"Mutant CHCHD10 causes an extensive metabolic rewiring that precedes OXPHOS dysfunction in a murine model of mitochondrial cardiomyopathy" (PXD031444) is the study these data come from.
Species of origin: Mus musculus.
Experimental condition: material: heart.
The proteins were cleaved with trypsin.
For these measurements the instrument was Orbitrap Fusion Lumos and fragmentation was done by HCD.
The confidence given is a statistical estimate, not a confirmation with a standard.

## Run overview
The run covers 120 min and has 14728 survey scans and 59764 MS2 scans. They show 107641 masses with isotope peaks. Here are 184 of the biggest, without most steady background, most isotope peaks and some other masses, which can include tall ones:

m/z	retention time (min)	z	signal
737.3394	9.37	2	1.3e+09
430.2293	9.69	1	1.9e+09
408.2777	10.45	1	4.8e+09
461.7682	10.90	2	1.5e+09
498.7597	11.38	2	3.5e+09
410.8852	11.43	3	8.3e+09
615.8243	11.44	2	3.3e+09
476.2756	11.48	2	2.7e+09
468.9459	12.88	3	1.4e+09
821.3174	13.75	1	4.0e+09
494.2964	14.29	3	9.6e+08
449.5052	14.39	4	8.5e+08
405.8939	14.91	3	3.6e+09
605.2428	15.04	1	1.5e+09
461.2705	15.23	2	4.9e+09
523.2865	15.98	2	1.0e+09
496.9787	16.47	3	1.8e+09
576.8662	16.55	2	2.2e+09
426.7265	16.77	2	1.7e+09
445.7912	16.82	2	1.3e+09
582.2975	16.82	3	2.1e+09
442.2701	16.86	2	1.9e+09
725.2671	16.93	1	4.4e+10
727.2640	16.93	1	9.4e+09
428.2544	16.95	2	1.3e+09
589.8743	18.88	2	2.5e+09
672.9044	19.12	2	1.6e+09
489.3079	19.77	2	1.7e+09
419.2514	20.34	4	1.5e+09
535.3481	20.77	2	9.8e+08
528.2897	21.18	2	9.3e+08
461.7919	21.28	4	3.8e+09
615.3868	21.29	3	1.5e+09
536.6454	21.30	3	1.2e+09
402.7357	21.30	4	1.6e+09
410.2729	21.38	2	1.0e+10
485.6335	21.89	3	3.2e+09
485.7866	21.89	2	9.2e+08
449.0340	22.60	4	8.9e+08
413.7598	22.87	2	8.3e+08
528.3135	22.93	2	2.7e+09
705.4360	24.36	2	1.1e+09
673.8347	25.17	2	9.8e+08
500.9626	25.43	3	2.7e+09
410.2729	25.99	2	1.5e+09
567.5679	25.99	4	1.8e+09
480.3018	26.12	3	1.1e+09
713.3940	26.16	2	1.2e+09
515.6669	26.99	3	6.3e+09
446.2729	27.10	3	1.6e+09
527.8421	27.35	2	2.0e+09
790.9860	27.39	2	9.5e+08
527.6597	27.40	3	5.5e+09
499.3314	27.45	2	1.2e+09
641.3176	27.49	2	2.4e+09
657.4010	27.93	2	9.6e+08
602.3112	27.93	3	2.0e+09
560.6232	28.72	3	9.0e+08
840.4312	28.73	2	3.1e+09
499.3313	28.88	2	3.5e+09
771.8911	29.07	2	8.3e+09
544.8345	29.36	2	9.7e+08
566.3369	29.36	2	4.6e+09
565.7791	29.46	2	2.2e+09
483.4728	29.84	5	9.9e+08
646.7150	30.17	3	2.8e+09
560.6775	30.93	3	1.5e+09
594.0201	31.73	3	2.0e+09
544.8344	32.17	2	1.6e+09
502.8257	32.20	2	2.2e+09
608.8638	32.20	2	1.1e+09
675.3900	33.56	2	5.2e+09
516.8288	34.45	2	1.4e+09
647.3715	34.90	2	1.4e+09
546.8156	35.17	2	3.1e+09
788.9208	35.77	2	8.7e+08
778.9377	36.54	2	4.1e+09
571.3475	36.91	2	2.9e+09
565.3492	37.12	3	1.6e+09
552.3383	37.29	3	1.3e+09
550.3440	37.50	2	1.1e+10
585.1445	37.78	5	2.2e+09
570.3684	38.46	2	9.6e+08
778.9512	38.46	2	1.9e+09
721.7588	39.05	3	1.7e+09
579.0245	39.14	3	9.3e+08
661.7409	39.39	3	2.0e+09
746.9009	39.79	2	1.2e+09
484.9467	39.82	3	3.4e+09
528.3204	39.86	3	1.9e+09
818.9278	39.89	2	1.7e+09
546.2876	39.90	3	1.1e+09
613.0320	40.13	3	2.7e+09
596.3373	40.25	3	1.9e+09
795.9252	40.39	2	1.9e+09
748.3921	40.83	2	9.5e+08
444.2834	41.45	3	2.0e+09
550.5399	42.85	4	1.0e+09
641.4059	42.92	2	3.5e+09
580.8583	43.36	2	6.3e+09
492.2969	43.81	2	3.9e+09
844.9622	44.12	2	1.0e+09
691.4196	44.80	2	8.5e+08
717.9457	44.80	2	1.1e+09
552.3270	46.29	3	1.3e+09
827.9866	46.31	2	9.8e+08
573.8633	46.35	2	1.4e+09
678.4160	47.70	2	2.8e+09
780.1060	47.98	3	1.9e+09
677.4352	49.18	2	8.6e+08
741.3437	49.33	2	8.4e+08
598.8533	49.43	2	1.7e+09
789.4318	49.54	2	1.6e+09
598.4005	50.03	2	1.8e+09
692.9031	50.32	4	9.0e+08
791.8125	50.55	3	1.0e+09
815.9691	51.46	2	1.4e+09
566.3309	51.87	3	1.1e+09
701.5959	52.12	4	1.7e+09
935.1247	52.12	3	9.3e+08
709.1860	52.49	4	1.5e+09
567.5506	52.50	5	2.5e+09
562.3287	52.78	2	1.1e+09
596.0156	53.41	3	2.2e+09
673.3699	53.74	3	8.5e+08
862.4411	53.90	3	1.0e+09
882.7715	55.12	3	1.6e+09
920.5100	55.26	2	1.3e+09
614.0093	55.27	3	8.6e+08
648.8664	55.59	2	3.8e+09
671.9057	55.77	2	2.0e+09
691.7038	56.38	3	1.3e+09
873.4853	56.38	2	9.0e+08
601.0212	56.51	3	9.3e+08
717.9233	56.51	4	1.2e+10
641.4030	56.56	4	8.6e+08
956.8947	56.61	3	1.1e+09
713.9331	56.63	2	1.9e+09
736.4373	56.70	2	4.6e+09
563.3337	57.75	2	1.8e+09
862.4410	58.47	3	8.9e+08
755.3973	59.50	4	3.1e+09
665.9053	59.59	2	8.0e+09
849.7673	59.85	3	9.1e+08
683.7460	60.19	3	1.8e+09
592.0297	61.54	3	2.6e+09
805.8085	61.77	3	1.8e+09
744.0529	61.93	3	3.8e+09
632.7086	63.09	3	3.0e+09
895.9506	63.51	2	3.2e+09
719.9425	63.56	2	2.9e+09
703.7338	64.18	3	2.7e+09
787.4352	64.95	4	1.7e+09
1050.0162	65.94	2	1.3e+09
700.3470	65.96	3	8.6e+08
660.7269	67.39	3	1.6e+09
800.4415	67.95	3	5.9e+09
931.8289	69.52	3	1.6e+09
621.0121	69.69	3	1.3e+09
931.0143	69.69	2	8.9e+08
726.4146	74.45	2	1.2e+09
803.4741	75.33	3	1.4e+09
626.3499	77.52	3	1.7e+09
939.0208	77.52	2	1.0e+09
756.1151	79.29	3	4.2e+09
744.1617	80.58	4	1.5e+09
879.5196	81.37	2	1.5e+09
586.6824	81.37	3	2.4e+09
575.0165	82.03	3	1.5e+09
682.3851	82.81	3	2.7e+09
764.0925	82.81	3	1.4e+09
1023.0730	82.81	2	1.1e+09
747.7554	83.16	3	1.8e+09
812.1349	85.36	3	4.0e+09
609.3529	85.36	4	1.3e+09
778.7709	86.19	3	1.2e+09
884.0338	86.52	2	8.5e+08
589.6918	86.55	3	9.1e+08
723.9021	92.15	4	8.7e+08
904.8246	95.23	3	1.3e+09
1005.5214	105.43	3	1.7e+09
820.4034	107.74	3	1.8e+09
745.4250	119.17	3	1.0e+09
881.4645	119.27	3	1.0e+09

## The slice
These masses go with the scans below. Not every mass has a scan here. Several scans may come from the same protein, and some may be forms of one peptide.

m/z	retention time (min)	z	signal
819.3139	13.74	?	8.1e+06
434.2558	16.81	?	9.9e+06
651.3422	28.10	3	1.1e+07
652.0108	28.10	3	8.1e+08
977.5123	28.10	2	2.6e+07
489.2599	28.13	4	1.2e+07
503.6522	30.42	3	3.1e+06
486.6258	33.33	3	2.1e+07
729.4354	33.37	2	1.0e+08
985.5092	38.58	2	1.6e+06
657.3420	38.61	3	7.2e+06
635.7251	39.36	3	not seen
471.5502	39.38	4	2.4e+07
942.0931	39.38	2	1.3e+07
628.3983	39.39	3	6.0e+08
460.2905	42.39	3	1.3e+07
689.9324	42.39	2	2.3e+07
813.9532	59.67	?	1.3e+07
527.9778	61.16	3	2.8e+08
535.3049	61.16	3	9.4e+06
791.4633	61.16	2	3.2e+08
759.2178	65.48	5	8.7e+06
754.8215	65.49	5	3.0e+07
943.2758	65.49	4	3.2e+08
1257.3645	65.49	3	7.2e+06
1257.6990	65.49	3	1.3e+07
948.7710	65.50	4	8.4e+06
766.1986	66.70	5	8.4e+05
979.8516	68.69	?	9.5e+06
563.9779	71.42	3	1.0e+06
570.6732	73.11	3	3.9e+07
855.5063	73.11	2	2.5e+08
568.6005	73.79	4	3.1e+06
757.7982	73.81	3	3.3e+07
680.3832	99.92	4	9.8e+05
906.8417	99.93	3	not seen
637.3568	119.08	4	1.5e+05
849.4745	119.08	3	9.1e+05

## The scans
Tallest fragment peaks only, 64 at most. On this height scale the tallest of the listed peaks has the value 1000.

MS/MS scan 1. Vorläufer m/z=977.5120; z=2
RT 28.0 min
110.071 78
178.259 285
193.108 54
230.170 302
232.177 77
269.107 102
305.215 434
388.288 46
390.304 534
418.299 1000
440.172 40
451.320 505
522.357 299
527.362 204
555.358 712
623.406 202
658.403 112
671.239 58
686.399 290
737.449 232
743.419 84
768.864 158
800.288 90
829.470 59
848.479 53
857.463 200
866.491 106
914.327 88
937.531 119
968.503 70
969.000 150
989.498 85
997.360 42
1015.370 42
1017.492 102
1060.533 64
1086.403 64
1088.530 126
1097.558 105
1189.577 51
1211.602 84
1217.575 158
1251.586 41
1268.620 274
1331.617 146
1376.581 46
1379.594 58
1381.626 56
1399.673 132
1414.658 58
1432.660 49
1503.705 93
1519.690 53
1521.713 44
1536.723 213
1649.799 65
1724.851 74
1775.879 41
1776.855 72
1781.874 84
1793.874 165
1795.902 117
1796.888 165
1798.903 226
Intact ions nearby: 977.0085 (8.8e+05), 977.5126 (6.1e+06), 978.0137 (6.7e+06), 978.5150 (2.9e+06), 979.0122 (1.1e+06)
Explained peaks: 418.30 b1, 555.36 b2, 390.30 a1, 451.32 y1, 305.22 tag ion, 522.36 y2, 686.40 b3, 1268.62 y9, 737.45 y4, 1536.72 y11, 527.36 a2, 623.41 y3, 857.46 b5, 768.86 y11++, 1217.58 b8, 969.00 precursor-NH3++, 1331.62 b9, 1399.67 y10, 1088.53 b7, 937.53 y6, 658.40 a3, 866.49 y5, 1097.56 y7, 1017.49 b6, 269.11 HM internal, 1503.71 b11, 989.50 a6, 743.42 b4, 1211.60 y8, 110.07 H immonium, 968.50 precursor-H2O++, 1060.53 a7, 829.47 a5, 1414.66 b10-H2O, 1519.69 y11-NH3, 848.48 y5-H2O, 1189.58 a8, 1432.66 b10, 1251.59 y9-NH3, 440.17 HMGN internal
Assignment: (+304.21)-IHMGNC(+57.02)AENTAK(+304.21) (99%)
Source protein: Acetyl-CoA acetyltransferase, mitochondrial (Acat1, Q8QZT1)

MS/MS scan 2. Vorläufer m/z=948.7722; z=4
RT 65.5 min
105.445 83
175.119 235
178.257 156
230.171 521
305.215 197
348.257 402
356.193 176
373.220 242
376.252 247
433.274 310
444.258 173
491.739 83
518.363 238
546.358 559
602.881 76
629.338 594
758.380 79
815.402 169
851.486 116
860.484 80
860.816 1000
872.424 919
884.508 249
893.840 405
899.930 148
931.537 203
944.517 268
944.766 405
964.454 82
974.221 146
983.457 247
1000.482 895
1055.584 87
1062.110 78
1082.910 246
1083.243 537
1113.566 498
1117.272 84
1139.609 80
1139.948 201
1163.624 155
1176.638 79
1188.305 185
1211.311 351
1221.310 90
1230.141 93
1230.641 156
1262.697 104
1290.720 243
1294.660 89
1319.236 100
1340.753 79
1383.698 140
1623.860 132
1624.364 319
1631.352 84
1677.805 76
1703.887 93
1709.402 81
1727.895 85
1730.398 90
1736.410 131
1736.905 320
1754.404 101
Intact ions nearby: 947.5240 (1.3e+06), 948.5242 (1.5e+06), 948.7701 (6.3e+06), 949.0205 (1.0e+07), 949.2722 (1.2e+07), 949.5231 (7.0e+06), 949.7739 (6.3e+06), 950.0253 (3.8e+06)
Explained peaks: 860.82 b15+++, 872.42 y9, 1000.48 y10, 629.34 y6, 546.36 b3, 1083.24 y24+++ M+1, 1113.57 y11, 893.84 b16+++, 944.77 precursor-NH3++++ M+1, 348.26 a1, 1624.36 y24++ M+1, 433.27 b2, 944.52 precursor-NH3++++, 376.25 b1, 983.46 y10-NH3, 1082.91 y24+++, 1290.72 b15++, 373.22 y3, 518.36 a3, 175.12 y1, 931.54 b17+++, 1139.95 y26+++ M+1, 305.22 tag ion, 356.19 y3-NH3, 444.26 y4, 815.40 y8, 1230.64 y20++ M+1, 974.22 b18+++, 1383.70 y14, 1623.86 y24++, 1230.14 y20++, 1294.66 y21++, 491.74 y10-H2O++, 964.45 y18++, 1139.61 y26+++, 758.38 y7, 602.88 b6++, 1677.81 y16
Assignment: (+304.21)-AGIPK(+304.21)EEVK(+304.21)EVYMGNVIQGGEGQAPTR plus a sodium ion in place of a proton (+21.982 Da), site not determined (90%)
Source protein: Acetyl-CoA acetyltransferase, mitochondrial (Acat1, Q8QZT1)

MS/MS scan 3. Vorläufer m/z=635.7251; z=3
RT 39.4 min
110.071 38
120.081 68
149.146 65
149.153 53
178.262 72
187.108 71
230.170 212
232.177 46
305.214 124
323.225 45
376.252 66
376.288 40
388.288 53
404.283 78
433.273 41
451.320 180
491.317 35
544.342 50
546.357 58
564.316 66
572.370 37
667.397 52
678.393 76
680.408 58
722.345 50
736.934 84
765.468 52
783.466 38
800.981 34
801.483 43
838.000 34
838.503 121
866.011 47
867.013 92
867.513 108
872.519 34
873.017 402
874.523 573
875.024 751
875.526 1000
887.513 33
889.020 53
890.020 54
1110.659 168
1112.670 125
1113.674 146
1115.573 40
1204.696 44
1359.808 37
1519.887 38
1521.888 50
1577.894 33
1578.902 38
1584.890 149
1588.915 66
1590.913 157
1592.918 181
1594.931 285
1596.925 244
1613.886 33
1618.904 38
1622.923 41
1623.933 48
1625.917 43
Explained peaks: 451.32 y1, 305.21 tag ion, 678.39 b7++, 376.25 b1, 546.36 b3, 680.41 y6++, 765.47 y8++, 433.27 b2, 1359.81 y6
Assignment: (+304.21)-AGIPK(+304.21)EEVK(+304.21) and a sodium ion in place of a proton (+21.982 Da), position not fixed by the fragments (40%)
Source protein: Acetyl-CoA acetyltransferase, mitochondrial (Acat1, Q8QZT1), if the peptide is right

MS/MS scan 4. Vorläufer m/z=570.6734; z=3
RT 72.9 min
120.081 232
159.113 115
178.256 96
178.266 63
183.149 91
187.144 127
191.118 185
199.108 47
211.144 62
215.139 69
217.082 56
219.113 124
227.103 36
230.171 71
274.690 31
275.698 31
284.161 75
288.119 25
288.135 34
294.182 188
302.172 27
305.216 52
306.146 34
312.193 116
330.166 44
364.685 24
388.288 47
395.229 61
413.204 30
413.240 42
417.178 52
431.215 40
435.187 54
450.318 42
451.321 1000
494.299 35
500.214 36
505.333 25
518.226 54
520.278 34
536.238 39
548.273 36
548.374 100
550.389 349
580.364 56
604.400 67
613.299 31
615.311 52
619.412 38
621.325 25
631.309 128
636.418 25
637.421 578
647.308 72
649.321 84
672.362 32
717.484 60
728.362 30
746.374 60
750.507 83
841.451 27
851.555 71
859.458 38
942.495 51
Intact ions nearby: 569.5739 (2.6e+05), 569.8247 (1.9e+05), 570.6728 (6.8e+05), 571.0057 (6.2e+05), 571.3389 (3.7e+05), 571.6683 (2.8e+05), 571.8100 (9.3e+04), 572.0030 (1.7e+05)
Explained peaks: 451.32 y1, 637.42 y3, 550.39 y2, 120.08 F immonium, 294.18 ITP-H2O internal, 191.12 a2, 631.31 b6-H2O, 187.14 IT-CO internal, 219.11 b2, 312.19 ITP internal, 183.15 PI-CO internal, 649.32 b6, 750.51 y4, 284.16 TIS-H2O internal, 851.56 y5, 215.14 IT internal, 211.14 PI internal, 746.37 b7, 217.08 SE internal, 435.19 b4, 305.22 tag ion, 417.18 b4-H2O, 942.50 b9-H2O, 199.11 TP internal, 330.17 SEI internal, 413.24 TPIT internal, 431.22 SEIT internal, 859.46 b8, 619.41 y3-H2O, 548.27 b5, 288.14 b3-H2O, 520.28 a5, 306.15 b3, 275.70 y2++, 728.36 b7-H2O, 302.17 TIS internal, 841.45 b8-H2O, 621.33 a6, 288.12 ASE internal
Assignment: FASEITPITISVK(+304.21) (99%)
Source protein: Acetyl-CoA acetyltransferase, mitochondrial (Acat1, Q8QZT1)

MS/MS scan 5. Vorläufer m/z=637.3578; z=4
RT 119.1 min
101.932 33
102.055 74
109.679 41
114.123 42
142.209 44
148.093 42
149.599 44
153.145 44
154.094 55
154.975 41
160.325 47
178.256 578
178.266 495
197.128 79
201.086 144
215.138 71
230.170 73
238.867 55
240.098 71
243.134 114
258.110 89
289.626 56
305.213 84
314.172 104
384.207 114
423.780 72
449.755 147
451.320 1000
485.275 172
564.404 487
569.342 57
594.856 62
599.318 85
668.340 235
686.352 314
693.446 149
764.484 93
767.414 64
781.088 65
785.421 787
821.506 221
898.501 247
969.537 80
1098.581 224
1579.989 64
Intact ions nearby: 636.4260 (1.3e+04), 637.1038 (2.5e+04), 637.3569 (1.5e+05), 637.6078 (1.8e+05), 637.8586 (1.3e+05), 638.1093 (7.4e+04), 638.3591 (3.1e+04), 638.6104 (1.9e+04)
Explained peaks: 451.32 y1, 785.42 b4, 564.40 y2, 686.35 b3, 898.50 b5, 668.34 b3-H2O, 1098.58 b7, 821.51 y5, 693.45 y3, 201.09 AE internal, 243.13 EL internal, 314.17 IAE internal, 764.48 y4, 258.11 EQ internal, 599.32 b2, 305.21 tag ion, 969.54 b6, 102.06 E immonium, 215.14 EL-CO internal, 240.10 EQ-H2O internal, 767.41 b4-H2O
Assignment: (+304.21)-YMSVIAELEQSGLGAELK(+304.21) (99%)
Source protein: ATP synthase mitochondrial F1 complex assembly factor 1 (Atpaf1, Q811I0)

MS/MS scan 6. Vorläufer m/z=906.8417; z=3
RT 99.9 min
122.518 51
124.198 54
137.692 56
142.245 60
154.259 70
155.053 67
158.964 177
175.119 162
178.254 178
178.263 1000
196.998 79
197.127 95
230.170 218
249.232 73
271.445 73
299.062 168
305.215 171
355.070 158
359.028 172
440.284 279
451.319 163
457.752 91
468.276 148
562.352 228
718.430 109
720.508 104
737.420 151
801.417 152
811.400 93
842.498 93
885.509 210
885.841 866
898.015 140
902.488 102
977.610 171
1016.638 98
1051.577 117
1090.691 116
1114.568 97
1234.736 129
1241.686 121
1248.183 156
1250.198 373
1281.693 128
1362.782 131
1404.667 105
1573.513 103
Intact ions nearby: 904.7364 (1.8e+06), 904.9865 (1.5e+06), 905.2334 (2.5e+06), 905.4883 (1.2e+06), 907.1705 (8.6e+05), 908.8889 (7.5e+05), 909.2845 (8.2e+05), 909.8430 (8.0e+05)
Explained peaks: 440.28 a1, 885.51 precursor-CH4SO+++, 305.22 tag ion, 977.61 y6, 175.12 y1, 801.42 b4, 737.42 y11-H2O++, 468.28 b1, 1362.78 y10, 1234.74 y9, 1090.69 y7, 720.51 y3, 1114.57 b7
Assignment: (+304.21)-YM(+15.99)SVIAELEQSGLGAELK(+304.21)R (99%)
Source protein: ATP synthase mitochondrial F1 complex assembly factor 1 (Atpaf1, Q811I0)

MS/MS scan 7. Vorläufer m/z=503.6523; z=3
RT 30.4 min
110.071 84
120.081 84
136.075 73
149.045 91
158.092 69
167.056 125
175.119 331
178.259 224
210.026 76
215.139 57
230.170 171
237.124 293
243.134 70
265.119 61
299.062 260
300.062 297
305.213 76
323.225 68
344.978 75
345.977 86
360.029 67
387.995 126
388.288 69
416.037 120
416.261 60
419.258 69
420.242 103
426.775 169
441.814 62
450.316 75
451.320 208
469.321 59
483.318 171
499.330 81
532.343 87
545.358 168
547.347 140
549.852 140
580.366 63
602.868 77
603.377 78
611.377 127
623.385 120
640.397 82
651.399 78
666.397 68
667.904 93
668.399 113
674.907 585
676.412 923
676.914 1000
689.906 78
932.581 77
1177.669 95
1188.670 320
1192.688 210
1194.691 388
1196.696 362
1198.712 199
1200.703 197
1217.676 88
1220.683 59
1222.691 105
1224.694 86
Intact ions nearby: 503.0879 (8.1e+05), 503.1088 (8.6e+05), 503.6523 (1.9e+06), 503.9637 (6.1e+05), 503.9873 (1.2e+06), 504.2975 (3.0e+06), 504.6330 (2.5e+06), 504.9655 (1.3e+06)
Explained peaks: 175.12 y1, 483.32 b3++, 426.78 b2++, 545.36 y6++, 547.35 b4++, 611.38 b5++, 420.24 b1, 602.87 b5-NH3++, 305.21 tag ion, 158.09 y1-NH3, 416.26 y3
Assignment: (+304.21)-DK(+304.21)IQQLR (85%)
Source protein: ATP synthase mitochondrial F1 complex assembly factor 1 (Atpaf1, Q811I0) (or a close relative)

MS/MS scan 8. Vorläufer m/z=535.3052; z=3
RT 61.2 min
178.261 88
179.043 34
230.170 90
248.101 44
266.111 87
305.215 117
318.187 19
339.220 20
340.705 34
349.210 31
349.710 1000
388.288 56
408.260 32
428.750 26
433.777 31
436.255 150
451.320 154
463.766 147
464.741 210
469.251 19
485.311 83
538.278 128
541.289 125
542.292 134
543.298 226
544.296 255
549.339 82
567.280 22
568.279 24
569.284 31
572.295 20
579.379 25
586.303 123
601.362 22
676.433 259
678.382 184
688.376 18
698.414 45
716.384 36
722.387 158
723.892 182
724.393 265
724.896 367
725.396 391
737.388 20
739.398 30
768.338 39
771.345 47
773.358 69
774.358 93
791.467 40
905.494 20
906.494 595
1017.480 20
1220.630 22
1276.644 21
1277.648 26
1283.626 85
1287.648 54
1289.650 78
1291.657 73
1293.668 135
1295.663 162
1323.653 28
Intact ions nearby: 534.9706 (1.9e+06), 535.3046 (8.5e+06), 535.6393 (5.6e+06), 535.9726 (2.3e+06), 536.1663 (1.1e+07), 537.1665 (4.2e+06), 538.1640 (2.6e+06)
Explained peaks: none made
Assignment: unknown

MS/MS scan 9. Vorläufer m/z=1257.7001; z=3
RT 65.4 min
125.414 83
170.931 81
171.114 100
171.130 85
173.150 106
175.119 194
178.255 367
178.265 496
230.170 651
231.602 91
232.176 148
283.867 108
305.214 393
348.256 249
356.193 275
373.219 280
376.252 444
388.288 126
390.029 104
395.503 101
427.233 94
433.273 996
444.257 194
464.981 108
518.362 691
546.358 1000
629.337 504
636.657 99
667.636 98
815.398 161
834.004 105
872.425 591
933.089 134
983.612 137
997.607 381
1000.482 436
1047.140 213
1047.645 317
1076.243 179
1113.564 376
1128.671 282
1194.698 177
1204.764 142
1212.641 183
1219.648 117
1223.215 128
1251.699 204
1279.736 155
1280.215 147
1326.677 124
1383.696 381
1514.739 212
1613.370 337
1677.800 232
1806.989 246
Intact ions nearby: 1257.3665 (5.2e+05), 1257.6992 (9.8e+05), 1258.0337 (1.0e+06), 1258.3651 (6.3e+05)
Explained peaks: 546.36 b3, 433.27 b2, 518.36 a3, 872.43 y9, 629.34 y6, 376.25 b1, 1000.48 y10, 305.21 tag ion, 1383.70 y14, 997.61 b10++, 1113.56 y11, 1047.65 b11++ M+1, 1128.67 b12++, 373.22 y3, 356.19 y3-NH3, 348.26 a1, 1677.80 y16, 1047.14 b11++, 1514.74 y15, 1251.70 precursor-NH3+++, 444.26 y4, 175.12 y1, 1212.64 y12, 815.40 y8, 1279.74 b15++, 1204.76 b6, 933.09 b9++, 1326.68 y13, 171.11 GI internal, 427.23 y4-NH3
Assignment: (+304.21)-AGIPK(+304.21)EEVK(+304.21)EVYMGNVIQGGEGQAPTR with an M+1 precursor (99%)
Source protein: Acetyl-CoA acetyltransferase, mitochondrial (Acat1, Q8QZT1)

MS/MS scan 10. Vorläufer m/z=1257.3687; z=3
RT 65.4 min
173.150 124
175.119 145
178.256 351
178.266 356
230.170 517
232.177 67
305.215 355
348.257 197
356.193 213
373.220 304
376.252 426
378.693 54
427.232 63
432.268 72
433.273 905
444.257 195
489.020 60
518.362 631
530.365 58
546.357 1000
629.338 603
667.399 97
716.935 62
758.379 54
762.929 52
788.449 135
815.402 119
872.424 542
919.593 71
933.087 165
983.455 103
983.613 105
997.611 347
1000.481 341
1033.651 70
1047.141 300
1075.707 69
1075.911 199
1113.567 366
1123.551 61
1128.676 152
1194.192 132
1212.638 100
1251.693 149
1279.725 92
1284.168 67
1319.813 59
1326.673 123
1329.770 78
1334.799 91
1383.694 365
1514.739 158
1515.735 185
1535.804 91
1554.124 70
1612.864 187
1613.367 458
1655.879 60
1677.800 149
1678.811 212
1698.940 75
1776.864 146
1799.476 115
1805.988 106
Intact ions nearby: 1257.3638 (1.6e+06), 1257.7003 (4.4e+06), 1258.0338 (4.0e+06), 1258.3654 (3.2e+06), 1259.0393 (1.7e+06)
Against scan 2, the neutral mass is about 21.98 Da lighter. Shared peaks include that scan's y6, y7, y8, y9, y10, y11, y14 and y16. Shifted by that mass, divided by the ion's charge: that scan's b15++ to 1279.73, y24++ to 1612.86.
Explained peaks: 546.36 b3, 433.27 b2, 518.36 a3, 629.34 y6, 872.42 y9, 1613.37 y24++ M+1, 376.25 b1, 1113.57 y11, 1383.69 y14, 305.22 tag ion, 997.61 b10++, 1000.48 y10, 373.22 y3, 1047.14 b11++, 356.19 y3-NH3, 1678.81 y16 M+1, 348.26 a1, 444.26 y4, 1612.86 y24++, 1515.74 y15 M+1, 933.09 b9++, 1514.74 y15, 1128.68 b12++, 1251.69 precursor-NH3+++, 1677.80 y16, 1776.86 y17, 175.12 y1, 788.45 PK(+304.21)EE internal, 1194.19 b13++, 1326.67 y13, 815.40 y8, 983.46 y10-NH3, 1212.64 y12, 667.40 b7++, 1279.73 b15++, 1075.71 b5, 427.23 y4-NH3, 716.94 b8++, 1319.81 PK(+304.21)EEVK(+304.21) internal, 530.37 PK(+304.21) internal, 758.38 y7
Assignment: (+304.21)-AGIPK(+304.21)EEVK(+304.21)EVYMGNVIQGGEGQAPTR (99%)
Source protein: Acetyl-CoA acetyltransferase, mitochondrial (Acat1, Q8QZT1)

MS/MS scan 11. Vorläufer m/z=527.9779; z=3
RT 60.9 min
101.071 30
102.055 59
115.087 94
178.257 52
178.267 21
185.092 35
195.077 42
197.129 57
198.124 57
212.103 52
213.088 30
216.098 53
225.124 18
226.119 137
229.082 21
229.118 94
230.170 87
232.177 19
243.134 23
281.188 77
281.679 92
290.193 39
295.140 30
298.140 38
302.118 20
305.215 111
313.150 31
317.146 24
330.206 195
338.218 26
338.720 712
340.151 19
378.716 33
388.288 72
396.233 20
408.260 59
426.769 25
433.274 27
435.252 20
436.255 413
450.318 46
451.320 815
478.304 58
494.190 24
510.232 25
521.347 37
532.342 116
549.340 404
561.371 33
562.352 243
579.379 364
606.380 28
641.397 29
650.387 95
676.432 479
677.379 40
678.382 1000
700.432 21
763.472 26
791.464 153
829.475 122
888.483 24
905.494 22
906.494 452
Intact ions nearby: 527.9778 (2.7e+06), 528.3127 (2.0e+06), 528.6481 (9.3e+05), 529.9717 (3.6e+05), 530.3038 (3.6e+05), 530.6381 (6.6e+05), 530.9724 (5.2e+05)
Explained peaks: 678.38 b3, 451.32 y1, 338.72 y3++, 676.43 y3, 906.49 b5, 436.26 b1, 549.34 b2, 579.38 y2, 562.35 y2-NH3, 330.21 y3-NH3++, 791.46 b4, 226.12 PQ internal, 305.22 tag ion, 650.39 a3, 229.12 ID internal, 281.68 y2-NH3++, 102.06 E immonium, 408.26 a1, 198.12 PQ-CO internal, 290.19 y2++, 521.35 a2, 185.09 DP-CO internal, 561.37 y2-H2O, 101.07 Q immonium, 213.09 DP internal, 763.47 a4, 888.48 b5-H2O, 243.13 LE internal, 396.23 y4++, 225.12 LE-H2O internal
Assignment: (+304.21)-MLEIDPQK(+304.21) (99%)
Source protein: Acetyl-CoA acetyltransferase, mitochondrial (Acat1, Q8QZT1)

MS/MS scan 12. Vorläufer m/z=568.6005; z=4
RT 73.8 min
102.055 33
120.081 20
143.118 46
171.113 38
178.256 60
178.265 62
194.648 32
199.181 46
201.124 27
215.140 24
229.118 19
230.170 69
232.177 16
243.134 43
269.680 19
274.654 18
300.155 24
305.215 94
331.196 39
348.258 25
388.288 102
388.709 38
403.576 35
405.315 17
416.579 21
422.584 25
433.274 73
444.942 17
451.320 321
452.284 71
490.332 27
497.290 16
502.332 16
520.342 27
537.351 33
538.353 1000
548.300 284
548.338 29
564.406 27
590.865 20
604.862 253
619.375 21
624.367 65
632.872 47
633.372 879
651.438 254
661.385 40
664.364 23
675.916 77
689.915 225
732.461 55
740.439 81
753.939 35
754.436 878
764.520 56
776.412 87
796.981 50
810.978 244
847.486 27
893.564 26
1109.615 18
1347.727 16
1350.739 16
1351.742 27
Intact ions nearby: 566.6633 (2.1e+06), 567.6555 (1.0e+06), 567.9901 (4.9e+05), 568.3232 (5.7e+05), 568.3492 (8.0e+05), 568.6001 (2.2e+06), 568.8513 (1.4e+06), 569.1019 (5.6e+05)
Explained peaks: 538.35 y2, 633.37 b6++, 754.44 b8++, 451.32 y1, 548.30 b2, 651.44 y3, 604.86 b5++, 810.98 b9++, 689.92 b7++, 305.22 tag ion, 776.41 b4, 433.27 b1, 624.37 b6-H2O++, 764.52 y4, 732.46 K(+304.21)GLE internal, 143.12 GL-CO internal, 243.13 LE internal, 661.39 b3, 171.11 GL internal, 102.06 E immonium, 548.34 DK(+304.21) internal, 520.34 y2-H2O, 201.12 IS internal, 490.33 K(+304.21)G internal, 893.56 y5, 300.16 GLE internal, 215.14 LE-CO internal, 229.12 DL internal, 269.68 y2++
Assignment: (+304.21)-QDLDK(+304.21)GLELISK(+304.21) (99%)
Source protein: Mitochondrial import receptor subunit TOM70 (Tomm70, Q9CZW5)

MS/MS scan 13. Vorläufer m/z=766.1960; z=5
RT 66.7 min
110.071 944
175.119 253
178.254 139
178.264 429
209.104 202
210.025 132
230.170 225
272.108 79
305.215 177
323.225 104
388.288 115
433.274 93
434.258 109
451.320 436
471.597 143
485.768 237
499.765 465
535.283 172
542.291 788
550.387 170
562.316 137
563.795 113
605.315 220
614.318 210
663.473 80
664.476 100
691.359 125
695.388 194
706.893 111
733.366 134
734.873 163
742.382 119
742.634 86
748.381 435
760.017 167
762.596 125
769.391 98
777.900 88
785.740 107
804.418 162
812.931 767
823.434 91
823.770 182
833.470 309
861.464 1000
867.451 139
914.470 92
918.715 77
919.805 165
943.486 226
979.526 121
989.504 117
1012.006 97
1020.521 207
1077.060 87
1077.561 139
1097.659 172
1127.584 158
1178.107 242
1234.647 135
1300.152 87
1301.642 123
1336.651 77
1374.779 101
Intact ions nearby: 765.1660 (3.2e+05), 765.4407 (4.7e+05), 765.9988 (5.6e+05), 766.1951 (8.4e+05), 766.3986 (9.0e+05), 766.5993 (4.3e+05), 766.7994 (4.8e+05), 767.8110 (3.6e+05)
Explained peaks: none made
Assignment: not identified

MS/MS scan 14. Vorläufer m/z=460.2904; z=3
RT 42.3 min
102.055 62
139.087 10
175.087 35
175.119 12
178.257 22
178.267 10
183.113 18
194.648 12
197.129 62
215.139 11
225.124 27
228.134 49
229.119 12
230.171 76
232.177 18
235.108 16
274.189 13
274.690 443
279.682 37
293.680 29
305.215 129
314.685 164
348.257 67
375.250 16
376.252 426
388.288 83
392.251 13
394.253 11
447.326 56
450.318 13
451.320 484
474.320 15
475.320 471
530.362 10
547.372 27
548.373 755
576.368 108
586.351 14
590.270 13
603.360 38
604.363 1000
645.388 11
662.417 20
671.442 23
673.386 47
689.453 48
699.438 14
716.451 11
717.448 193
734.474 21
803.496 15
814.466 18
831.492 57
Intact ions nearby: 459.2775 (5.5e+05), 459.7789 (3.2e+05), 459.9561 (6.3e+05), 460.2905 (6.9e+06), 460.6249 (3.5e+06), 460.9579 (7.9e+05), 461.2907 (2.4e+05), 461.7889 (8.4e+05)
Explained peaks: 604.36 b3, 548.37 y2, 451.32 y1, 475.32 b2, 274.69 y2++, 376.25 b1, 717.45 b4, 305.22 tag ion, 576.37 a3, 348.26 a1, 102.06 E immonium, 831.49 b5, 447.33 a2, 228.13 LN internal, 689.45 a4, 662.42 y3, 814.47 b5-NH3, 803.50 a5, 586.35 b3-H2O, 699.44 b4-H2O, 229.12 VE internal, 645.39 y3-NH3, 530.36 y2-H2O
Assignment: (+304.21)-AVELNPK(+304.21) (99%)
Source protein: Mitochondrial import receptor subunit TOM70 (Tomm70, Q9CZW5)

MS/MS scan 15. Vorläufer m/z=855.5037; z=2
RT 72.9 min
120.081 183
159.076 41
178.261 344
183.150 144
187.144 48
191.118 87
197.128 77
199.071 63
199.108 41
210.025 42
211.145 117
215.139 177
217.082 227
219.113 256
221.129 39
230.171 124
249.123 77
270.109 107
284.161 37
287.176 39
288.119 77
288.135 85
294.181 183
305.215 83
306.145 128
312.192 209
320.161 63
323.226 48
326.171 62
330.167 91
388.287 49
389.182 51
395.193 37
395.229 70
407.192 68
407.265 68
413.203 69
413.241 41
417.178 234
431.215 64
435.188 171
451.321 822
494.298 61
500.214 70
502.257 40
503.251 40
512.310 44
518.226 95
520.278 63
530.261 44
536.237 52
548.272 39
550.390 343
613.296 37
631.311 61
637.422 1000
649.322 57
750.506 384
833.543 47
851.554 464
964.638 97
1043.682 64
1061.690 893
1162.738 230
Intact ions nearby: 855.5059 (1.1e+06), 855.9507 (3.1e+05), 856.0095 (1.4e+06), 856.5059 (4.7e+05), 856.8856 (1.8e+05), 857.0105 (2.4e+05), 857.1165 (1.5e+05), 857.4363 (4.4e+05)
The same neutral mass as scan 4, at another charge and at about the same time. Recurring here: scan 4's b4, b5, b6, y1, y2, y3, y4 and y5.
Explained peaks: 637.42 y3, 1061.69 y7, 451.32 y1, 851.55 y5, 750.51 y4, 550.39 y2, 219.11 b2, 417.18 b4-H2O, 1162.74 y8, 217.08 SE internal, 312.19 ITP internal, 120.08 F immonium, 294.18 ITP-H2O internal, 215.14 IT internal, 435.19 b4, 183.15 PI-CO internal, 306.15 b3, 211.15 PI internal, 270.11 ASE-H2O internal, 964.64 y6, 330.17 SEI internal, 191.12 a2, 288.14 b3-H2O, 305.22 tag ion, 197.13 IT-H2O internal, 288.12 ASE internal, 407.19 a4, 1043.68 y7-H2O, 431.22 SEIT internal, 199.07 SE-H2O internal, 520.28 a5, 631.31 b6-H2O, 649.32 b6, 187.14 IT-CO internal, 833.54 y5-H2O, 512.31 PITIS internal, 530.26 b5-H2O, 199.11 TP internal, 413.24 TPIT internal, 159.08 AS internal, 548.27 b5
Assignment: FASEITPITISVK(+304.21) (99%)
Source protein: Acetyl-CoA acetyltransferase, mitochondrial (Acat1, Q8QZT1)

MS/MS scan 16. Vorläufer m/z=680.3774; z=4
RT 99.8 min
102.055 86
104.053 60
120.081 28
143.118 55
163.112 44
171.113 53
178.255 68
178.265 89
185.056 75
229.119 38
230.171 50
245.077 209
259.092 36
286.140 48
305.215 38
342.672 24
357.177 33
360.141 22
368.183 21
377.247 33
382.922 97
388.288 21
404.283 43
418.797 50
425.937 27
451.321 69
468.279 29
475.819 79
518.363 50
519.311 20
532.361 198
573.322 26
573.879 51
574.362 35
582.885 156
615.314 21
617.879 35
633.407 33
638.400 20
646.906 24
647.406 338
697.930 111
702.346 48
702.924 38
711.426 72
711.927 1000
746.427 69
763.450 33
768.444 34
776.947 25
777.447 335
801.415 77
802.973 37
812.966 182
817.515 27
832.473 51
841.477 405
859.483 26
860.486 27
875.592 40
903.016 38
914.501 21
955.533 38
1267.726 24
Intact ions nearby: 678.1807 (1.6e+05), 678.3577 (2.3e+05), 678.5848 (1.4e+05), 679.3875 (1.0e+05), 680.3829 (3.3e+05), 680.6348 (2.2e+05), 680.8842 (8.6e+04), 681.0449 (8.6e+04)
Explained peaks: 102.06 E immonium, 801.42 b4, 746.43 y11++, 104.05 M immonium, 702.35 b3, 903.02 y14++, 305.22 tag ion, 802.97 y12++, 617.88 y9++, 574.36 y8++, 468.28 b1, 615.31 b2, 914.50 b5
Assignment: (+304.21)-YM(+15.99)SVIAELEQSGLGAELK(+304.21)R (90%)
Source protein: ATP synthase mitochondrial F1 complex assembly factor 1 (Atpaf1, Q811I0)

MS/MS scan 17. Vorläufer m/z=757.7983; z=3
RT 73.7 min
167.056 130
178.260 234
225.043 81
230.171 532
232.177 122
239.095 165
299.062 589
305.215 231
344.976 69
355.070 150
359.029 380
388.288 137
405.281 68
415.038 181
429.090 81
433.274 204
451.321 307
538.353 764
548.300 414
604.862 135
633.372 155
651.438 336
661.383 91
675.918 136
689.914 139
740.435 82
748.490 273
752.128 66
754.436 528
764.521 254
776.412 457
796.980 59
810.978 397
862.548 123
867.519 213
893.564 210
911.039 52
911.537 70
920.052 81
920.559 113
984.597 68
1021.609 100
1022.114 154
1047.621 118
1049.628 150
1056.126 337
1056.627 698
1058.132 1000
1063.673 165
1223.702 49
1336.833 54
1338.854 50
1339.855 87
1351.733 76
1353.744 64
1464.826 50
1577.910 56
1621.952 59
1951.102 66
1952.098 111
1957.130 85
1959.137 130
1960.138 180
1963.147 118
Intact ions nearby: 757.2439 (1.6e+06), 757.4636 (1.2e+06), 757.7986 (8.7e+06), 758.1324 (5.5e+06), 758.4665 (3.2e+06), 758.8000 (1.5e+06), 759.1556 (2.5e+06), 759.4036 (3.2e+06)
The same neutral mass as scan 12, at another charge and at about the same time. Recurring here: that scan's b7++, b8++, b9++, y1, y2, y3, y4 and y5.
Explained peaks: 538.35 y2, 754.44 b8++, 776.41 b4, 548.30 b2, 810.98 b9++, 651.44 y3, 451.32 y1, 748.49 y8++, 764.52 y4, 305.22 tag ion, 867.52 b10++, 893.56 y5, 433.27 b1, 1063.67 y7, 633.37 b6++, 689.91 b7++, 604.86 b5++, 862.55 y10++, 920.56 y11++ M+1, 661.38 b3, 920.05 y11++, 911.54 b11++ M+1, 405.28 a1, 752.13 precursor-NH3+++, 911.04 b11++
Assignment: (+304.21)-QDLDK(+304.21)GLELISK(+304.21) (99%)
Source protein: Mitochondrial import receptor subunit TOM70 (Tomm70, Q9CZW5)

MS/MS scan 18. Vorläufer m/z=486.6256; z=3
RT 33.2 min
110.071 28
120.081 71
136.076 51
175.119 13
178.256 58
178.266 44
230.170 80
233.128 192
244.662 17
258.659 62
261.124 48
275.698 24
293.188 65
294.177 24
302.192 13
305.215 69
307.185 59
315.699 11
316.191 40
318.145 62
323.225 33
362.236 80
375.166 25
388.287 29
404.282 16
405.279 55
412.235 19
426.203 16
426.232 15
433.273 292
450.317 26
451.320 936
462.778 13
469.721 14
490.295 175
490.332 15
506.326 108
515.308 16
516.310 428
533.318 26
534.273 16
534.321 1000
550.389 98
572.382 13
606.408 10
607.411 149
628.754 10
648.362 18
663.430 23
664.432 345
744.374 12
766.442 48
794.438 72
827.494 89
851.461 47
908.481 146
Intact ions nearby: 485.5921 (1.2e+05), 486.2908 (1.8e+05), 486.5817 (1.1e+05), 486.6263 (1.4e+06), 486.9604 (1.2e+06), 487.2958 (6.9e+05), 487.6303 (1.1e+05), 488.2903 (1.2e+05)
Explained peaks: 534.32 b3, 451.32 y1, 516.31 b3-H2O, 664.43 y4, 433.27 b2, 233.13 PY-CO internal, 607.41 y3, 908.48 b7, 506.33 a3, 550.39 y2, 827.49 y5, 362.24 b1, 794.44 b5, 305.22 tag ion, 318.15 PYG internal, 405.28 a2, 136.08 Y immonium, 261.12 PY internal, 766.44 a5, 851.46 b6, 375.17 PYGG internal, 275.70 y2++, 462.78 y6++
Assignment: (+304.21)-GATPYGGVK(+304.21) (99%)
Source protein: Acetyl-CoA acetyltransferase, mitochondrial (Acat1, Q8QZT1)

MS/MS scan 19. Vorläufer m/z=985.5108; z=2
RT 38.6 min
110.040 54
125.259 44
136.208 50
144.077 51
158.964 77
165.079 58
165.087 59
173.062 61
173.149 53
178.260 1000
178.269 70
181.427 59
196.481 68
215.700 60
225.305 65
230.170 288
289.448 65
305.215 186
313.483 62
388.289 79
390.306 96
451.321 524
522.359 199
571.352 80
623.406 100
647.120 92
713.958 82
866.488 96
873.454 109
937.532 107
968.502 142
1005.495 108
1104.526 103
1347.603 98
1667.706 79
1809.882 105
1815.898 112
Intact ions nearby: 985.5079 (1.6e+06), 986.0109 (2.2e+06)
Compared with scan 1, the neutral mass is about 16.00 Da heavier. Shared peaks include scan 1's y1, y2, y3, y5 and y6. Moved by the same mass: scan 1's b5 to 873.45, b7 to 1104.53, b9 to 1347.60.
Explained peaks: 451.32 y1, 522.36 y2, 305.22 tag ion, 873.45 b5, 937.53 y6, 1104.53 b7, 623.41 y3, 1347.60 b9, 390.31 a1, 866.49 y5
Assignment: (+304.21)-IHM(+15.99)GNC(+57.02)AENTAK(+304.21) (95%)
Source protein: Acetyl-CoA acetyltransferase, mitochondrial (Acat1, Q8QZT1)

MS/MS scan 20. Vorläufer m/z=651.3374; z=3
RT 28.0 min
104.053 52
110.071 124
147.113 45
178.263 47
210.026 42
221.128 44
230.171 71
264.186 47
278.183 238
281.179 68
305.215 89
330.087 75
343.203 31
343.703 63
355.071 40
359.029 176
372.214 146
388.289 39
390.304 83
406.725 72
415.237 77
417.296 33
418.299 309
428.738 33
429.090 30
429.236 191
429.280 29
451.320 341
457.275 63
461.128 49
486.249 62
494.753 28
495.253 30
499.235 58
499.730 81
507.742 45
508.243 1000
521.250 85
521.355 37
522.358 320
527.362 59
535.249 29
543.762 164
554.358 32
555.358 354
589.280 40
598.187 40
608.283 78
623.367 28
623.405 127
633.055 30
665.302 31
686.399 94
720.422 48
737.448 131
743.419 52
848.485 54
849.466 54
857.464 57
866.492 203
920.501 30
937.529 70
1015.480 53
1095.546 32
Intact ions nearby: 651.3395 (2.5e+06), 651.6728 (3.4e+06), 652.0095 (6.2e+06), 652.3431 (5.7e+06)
Explained peaks: none made
Assignment: not identified

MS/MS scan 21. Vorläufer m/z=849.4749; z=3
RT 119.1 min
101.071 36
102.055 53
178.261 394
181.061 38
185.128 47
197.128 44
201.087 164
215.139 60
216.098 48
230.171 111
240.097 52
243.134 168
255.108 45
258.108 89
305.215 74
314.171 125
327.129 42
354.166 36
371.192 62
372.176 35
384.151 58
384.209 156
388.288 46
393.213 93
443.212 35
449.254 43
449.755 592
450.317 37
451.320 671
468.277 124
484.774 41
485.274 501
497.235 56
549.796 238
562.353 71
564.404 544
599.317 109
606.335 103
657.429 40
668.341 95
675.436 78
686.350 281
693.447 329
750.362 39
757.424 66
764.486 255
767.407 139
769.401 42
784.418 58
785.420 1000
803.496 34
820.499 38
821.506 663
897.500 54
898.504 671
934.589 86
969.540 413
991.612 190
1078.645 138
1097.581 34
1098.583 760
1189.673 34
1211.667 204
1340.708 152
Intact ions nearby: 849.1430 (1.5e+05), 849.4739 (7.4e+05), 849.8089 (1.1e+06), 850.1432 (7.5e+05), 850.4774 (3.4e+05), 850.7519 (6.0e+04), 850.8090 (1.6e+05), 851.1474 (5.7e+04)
Same neutral mass as scan 5, in a different charge state and at about the same time. Recurring here: scan 5's b5, b6, b7, y1, y2, y3, y4 and y5.
Explained peaks: 785.42 b4, 1098.58 b7, 898.50 b5, 451.32 y1, 821.51 y5, 564.40 y2, 969.54 b6, 693.45 y3, 686.35 b3, 764.49 y4, 1211.67 b8, 991.61 y7, 243.13 EL internal, 201.09 AE internal, 1340.71 b9, 767.41 b4-H2O, 1078.65 y8, 314.17 IAE internal, 468.28 b1, 599.32 b2, 668.34 b3-H2O, 258.11 EQ internal, 934.59 y6, 675.44 y3-H2O, 305.22 tag ion, 757.42 a4, 371.19 LEQ internal, 215.14 EL-CO internal, 102.06 E immonium, 240.10 EQ-H2O internal, 216.10 QS internal, 185.13 IA internal, 101.07 Q immonium, 354.17 ELE-H2O internal, 372.18 ELE internal, 443.21 AELE internal, 803.50 y5-H2O, 1189.67 y9-NH3
Assignment: (+304.21)-YMSVIAELEQSGLGAELK(+304.21) (99%)
Source protein: ATP synthase mitochondrial F1 complex assembly factor 1 (Atpaf1, Q811I0)

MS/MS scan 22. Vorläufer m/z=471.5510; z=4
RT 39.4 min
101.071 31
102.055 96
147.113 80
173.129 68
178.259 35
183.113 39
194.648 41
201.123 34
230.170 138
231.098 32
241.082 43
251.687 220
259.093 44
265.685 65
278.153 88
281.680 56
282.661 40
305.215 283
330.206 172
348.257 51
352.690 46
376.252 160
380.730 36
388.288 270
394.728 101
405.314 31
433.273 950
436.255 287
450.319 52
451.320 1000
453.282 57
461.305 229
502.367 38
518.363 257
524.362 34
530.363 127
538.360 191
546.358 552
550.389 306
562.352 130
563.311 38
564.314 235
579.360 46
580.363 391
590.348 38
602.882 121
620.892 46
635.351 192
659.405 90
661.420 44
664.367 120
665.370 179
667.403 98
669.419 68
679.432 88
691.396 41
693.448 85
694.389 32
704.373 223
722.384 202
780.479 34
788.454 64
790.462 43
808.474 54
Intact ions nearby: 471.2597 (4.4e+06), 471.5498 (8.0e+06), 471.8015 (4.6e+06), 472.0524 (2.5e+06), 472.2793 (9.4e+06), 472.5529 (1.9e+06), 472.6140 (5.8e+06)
Compared with scan 10, the neutral mass is about 1886.91 Da lighter. Recurring here: scan 10's b1, b2, b3 and b7++. Moved by the same mass, divided by the ion's charge: scan 10's y24++ to 669.42 (y6++ here).
Explained peaks: 451.32 y1, 433.27 b2, 546.36 b3, 550.39 y2, 305.22 tag ion, 518.36 a3, 538.36 b5++, 376.25 b1, 562.35 K(+304.21)E internal, 530.36 PK(+304.21) internal, 602.88 b6++, 667.40 b7++, 102.06 E immonium, 659.41 PK(+304.21)E internal, 679.43 y3, 669.42 y6++, 808.47 y4, 348.26 a1, 620.89 y5++, 661.42 y3-H2O, 259.09 EE internal, 790.46 y4-H2O, 241.08 EE-H2O internal, 691.40 K(+304.21)EE internal, 502.37 PK(+304.21)-CO internal, 231.10 EE-CO internal
Assignment: (+304.21)-AGIPK(+304.21)EEVK(+304.21) (99%)
Source protein: Acetyl-CoA acetyltransferase, mitochondrial (Acat1, Q8QZT1)
Probable second peptide in the scan: (+304.21)-MQASIEK(+304.21), charge 3, m/z 472.28; its peaks: 564.31 b2, 580.36 y2, 635.35 b3, 693.45 y3, 722.38 b4, 780.48 y4

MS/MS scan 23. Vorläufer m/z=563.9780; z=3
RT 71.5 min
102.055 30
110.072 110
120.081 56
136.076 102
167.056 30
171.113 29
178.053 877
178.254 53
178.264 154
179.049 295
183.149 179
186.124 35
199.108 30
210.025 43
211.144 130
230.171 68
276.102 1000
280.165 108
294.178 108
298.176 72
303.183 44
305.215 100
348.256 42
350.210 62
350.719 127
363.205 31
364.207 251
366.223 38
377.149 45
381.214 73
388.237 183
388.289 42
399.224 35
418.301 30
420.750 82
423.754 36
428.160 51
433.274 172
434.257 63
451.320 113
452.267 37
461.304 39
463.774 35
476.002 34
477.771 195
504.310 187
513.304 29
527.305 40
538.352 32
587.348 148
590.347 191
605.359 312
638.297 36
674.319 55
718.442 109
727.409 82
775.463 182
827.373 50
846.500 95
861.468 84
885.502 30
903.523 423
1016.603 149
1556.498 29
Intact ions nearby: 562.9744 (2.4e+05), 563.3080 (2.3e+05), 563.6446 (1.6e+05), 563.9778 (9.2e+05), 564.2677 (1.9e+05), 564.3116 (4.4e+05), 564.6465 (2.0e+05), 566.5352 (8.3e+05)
Explained peaks: 276.10 y2, 903.52 b7, 605.36 b3, 179.05 y1, 504.31 b2, 775.46 b5, 183.15 LP-CO internal, 433.27 b1, 1016.60 b8, 587.35 b3-H2O, 211.14 LP internal, 718.44 b4, 280.17 PIS-H2O internal, 305.22 tag ion, 846.50 b6, 298.18 PIS internal, 674.32 y6, 377.15 y3, 399.22 PIST internal, 199.11 TP internal, 171.11 LG internal
Assignment: (+304.21)-QATLGAGLPISTPC(+57.02) (99%)
Source protein: Acetyl-CoA acetyltransferase, mitochondrial (Acat1, Q8QZT1)

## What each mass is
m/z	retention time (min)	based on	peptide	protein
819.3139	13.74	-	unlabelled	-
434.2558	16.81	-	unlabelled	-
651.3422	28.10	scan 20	unlabelled	-
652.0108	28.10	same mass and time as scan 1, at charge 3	(+304.21)-IHMGNC(+57.02)AENTAK(+304.21)	Acat1
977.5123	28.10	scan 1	(+304.21)-IHMGNC(+57.02)AENTAK(+304.21)	Acat1
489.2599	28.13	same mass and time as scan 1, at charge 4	(+304.21)-IHMGNC(+57.02)AENTAK(+304.21)	Acat1
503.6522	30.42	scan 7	(+304.21)-DK(+304.21)IQQLR	Atpaf1 (or a close relative)
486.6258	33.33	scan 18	(+304.21)-GATPYGGVK(+304.21)	Acat1
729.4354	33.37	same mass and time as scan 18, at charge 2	(+304.21)-GATPYGGVK(+304.21)	Acat1
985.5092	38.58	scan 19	(+304.21)-IHM(+15.99)GNC(+57.02)AENTAK(+304.21)	Acat1
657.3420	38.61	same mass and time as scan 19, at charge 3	(+304.21)-IHM(+15.99)GNC(+57.02)AENTAK(+304.21)	Acat1
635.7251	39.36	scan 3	(+304.21)-AGIPK(+304.21)EEVK(+304.21) + a sodium ion in place of a proton (+21.982 Da) (site open) (only a guess)	Acat1, if the peptide is right
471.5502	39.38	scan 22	(+304.21)-AGIPK(+304.21)EEVK(+304.21)	Acat1
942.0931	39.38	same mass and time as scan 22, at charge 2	(+304.21)-AGIPK(+304.21)EEVK(+304.21)	Acat1
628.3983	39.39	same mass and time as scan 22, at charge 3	(+304.21)-AGIPK(+304.21)EEVK(+304.21)	Acat1
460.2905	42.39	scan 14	(+304.21)-AVELNPK(+304.21)	Tomm70
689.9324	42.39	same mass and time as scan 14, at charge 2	(+304.21)-AVELNPK(+304.21)	Tomm70
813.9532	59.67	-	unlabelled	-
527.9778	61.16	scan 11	(+304.21)-MLEIDPQK(+304.21)	Acat1
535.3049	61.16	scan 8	unlabelled	-
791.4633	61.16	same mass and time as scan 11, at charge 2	(+304.21)-MLEIDPQK(+304.21)	Acat1
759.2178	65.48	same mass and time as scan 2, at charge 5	(+304.21)-AGIPK(+304.21)EEVK(+304.21)EVYMGNVIQGGEGQAPTR with a sodium ion in place of a proton (+21.982 Da) (unlocalised)	Acat1
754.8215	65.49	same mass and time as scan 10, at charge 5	(+304.21)-AGIPK(+304.21)EEVK(+304.21)EVYMGNVIQGGEGQAPTR	Acat1
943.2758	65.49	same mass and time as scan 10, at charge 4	(+304.21)-AGIPK(+304.21)EEVK(+304.21)EVYMGNVIQGGEGQAPTR	Acat1
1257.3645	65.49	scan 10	(+304.21)-AGIPK(+304.21)EEVK(+304.21)EVYMGNVIQGGEGQAPTR	Acat1
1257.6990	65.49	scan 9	(+304.21)-AGIPK(+304.21)EEVK(+304.21)EVYMGNVIQGGEGQAPTR with an M+1 precursor	Acat1
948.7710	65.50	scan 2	(+304.21)-AGIPK(+304.21)EEVK(+304.21)EVYMGNVIQGGEGQAPTR plus a sodium ion in place of a proton (+21.982 Da), site not determined	Acat1
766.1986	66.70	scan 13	unlabelled	-
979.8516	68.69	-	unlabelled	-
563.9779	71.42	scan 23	(+304.21)-QATLGAGLPISTPC(+57.02)	Acat1
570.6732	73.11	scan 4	FASEITPITISVK(+304.21)	Acat1
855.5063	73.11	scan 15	FASEITPITISVK(+304.21)	Acat1
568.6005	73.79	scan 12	(+304.21)-QDLDK(+304.21)GLELISK(+304.21)	Tomm70
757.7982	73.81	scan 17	(+304.21)-QDLDK(+304.21)GLELISK(+304.21)	Tomm70
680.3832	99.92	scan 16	(+304.21)-YM(+15.99)SVIAELEQSGLGAELK(+304.21)R	Atpaf1
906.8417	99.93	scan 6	(+304.21)-YM(+15.99)SVIAELEQSGLGAELK(+304.21)R	Atpaf1
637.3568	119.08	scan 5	(+304.21)-YMSVIAELEQSGLGAELK(+304.21)	Atpaf1
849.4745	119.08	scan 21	(+304.21)-YMSVIAELEQSGLGAELK(+304.21)	Atpaf1

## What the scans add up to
- Scans 1, 2, 4, 9, 10, 11, 15, 18, 19, 22 and 23: 7 peptides of Acetyl-CoA acetyltransferase, mitochondrial (Acat1, Q8QZT1). These scans cover residues 76-116, 163-171, 188-199, 228-240 and 363-370 of its 424 residues. Scan 3 may belong here too.
- Scans 5, 6, 7, 16 and 21: 3 peptides of ATP synthase mitochondrial F1 complex assembly factor 1 (Atpaf1, Q811I0). These scans cover residues 78-84 and 299-317 of its 324 residues. 1 of the peptides could also come from a close relative.
- Scans 12, 14 and 17: 2 peptides of Mitochondrial import receptor subunit TOM70 (Tomm70, Q9CZW5). These scans cover residues 182-188 and 528-539 of its 611 residues.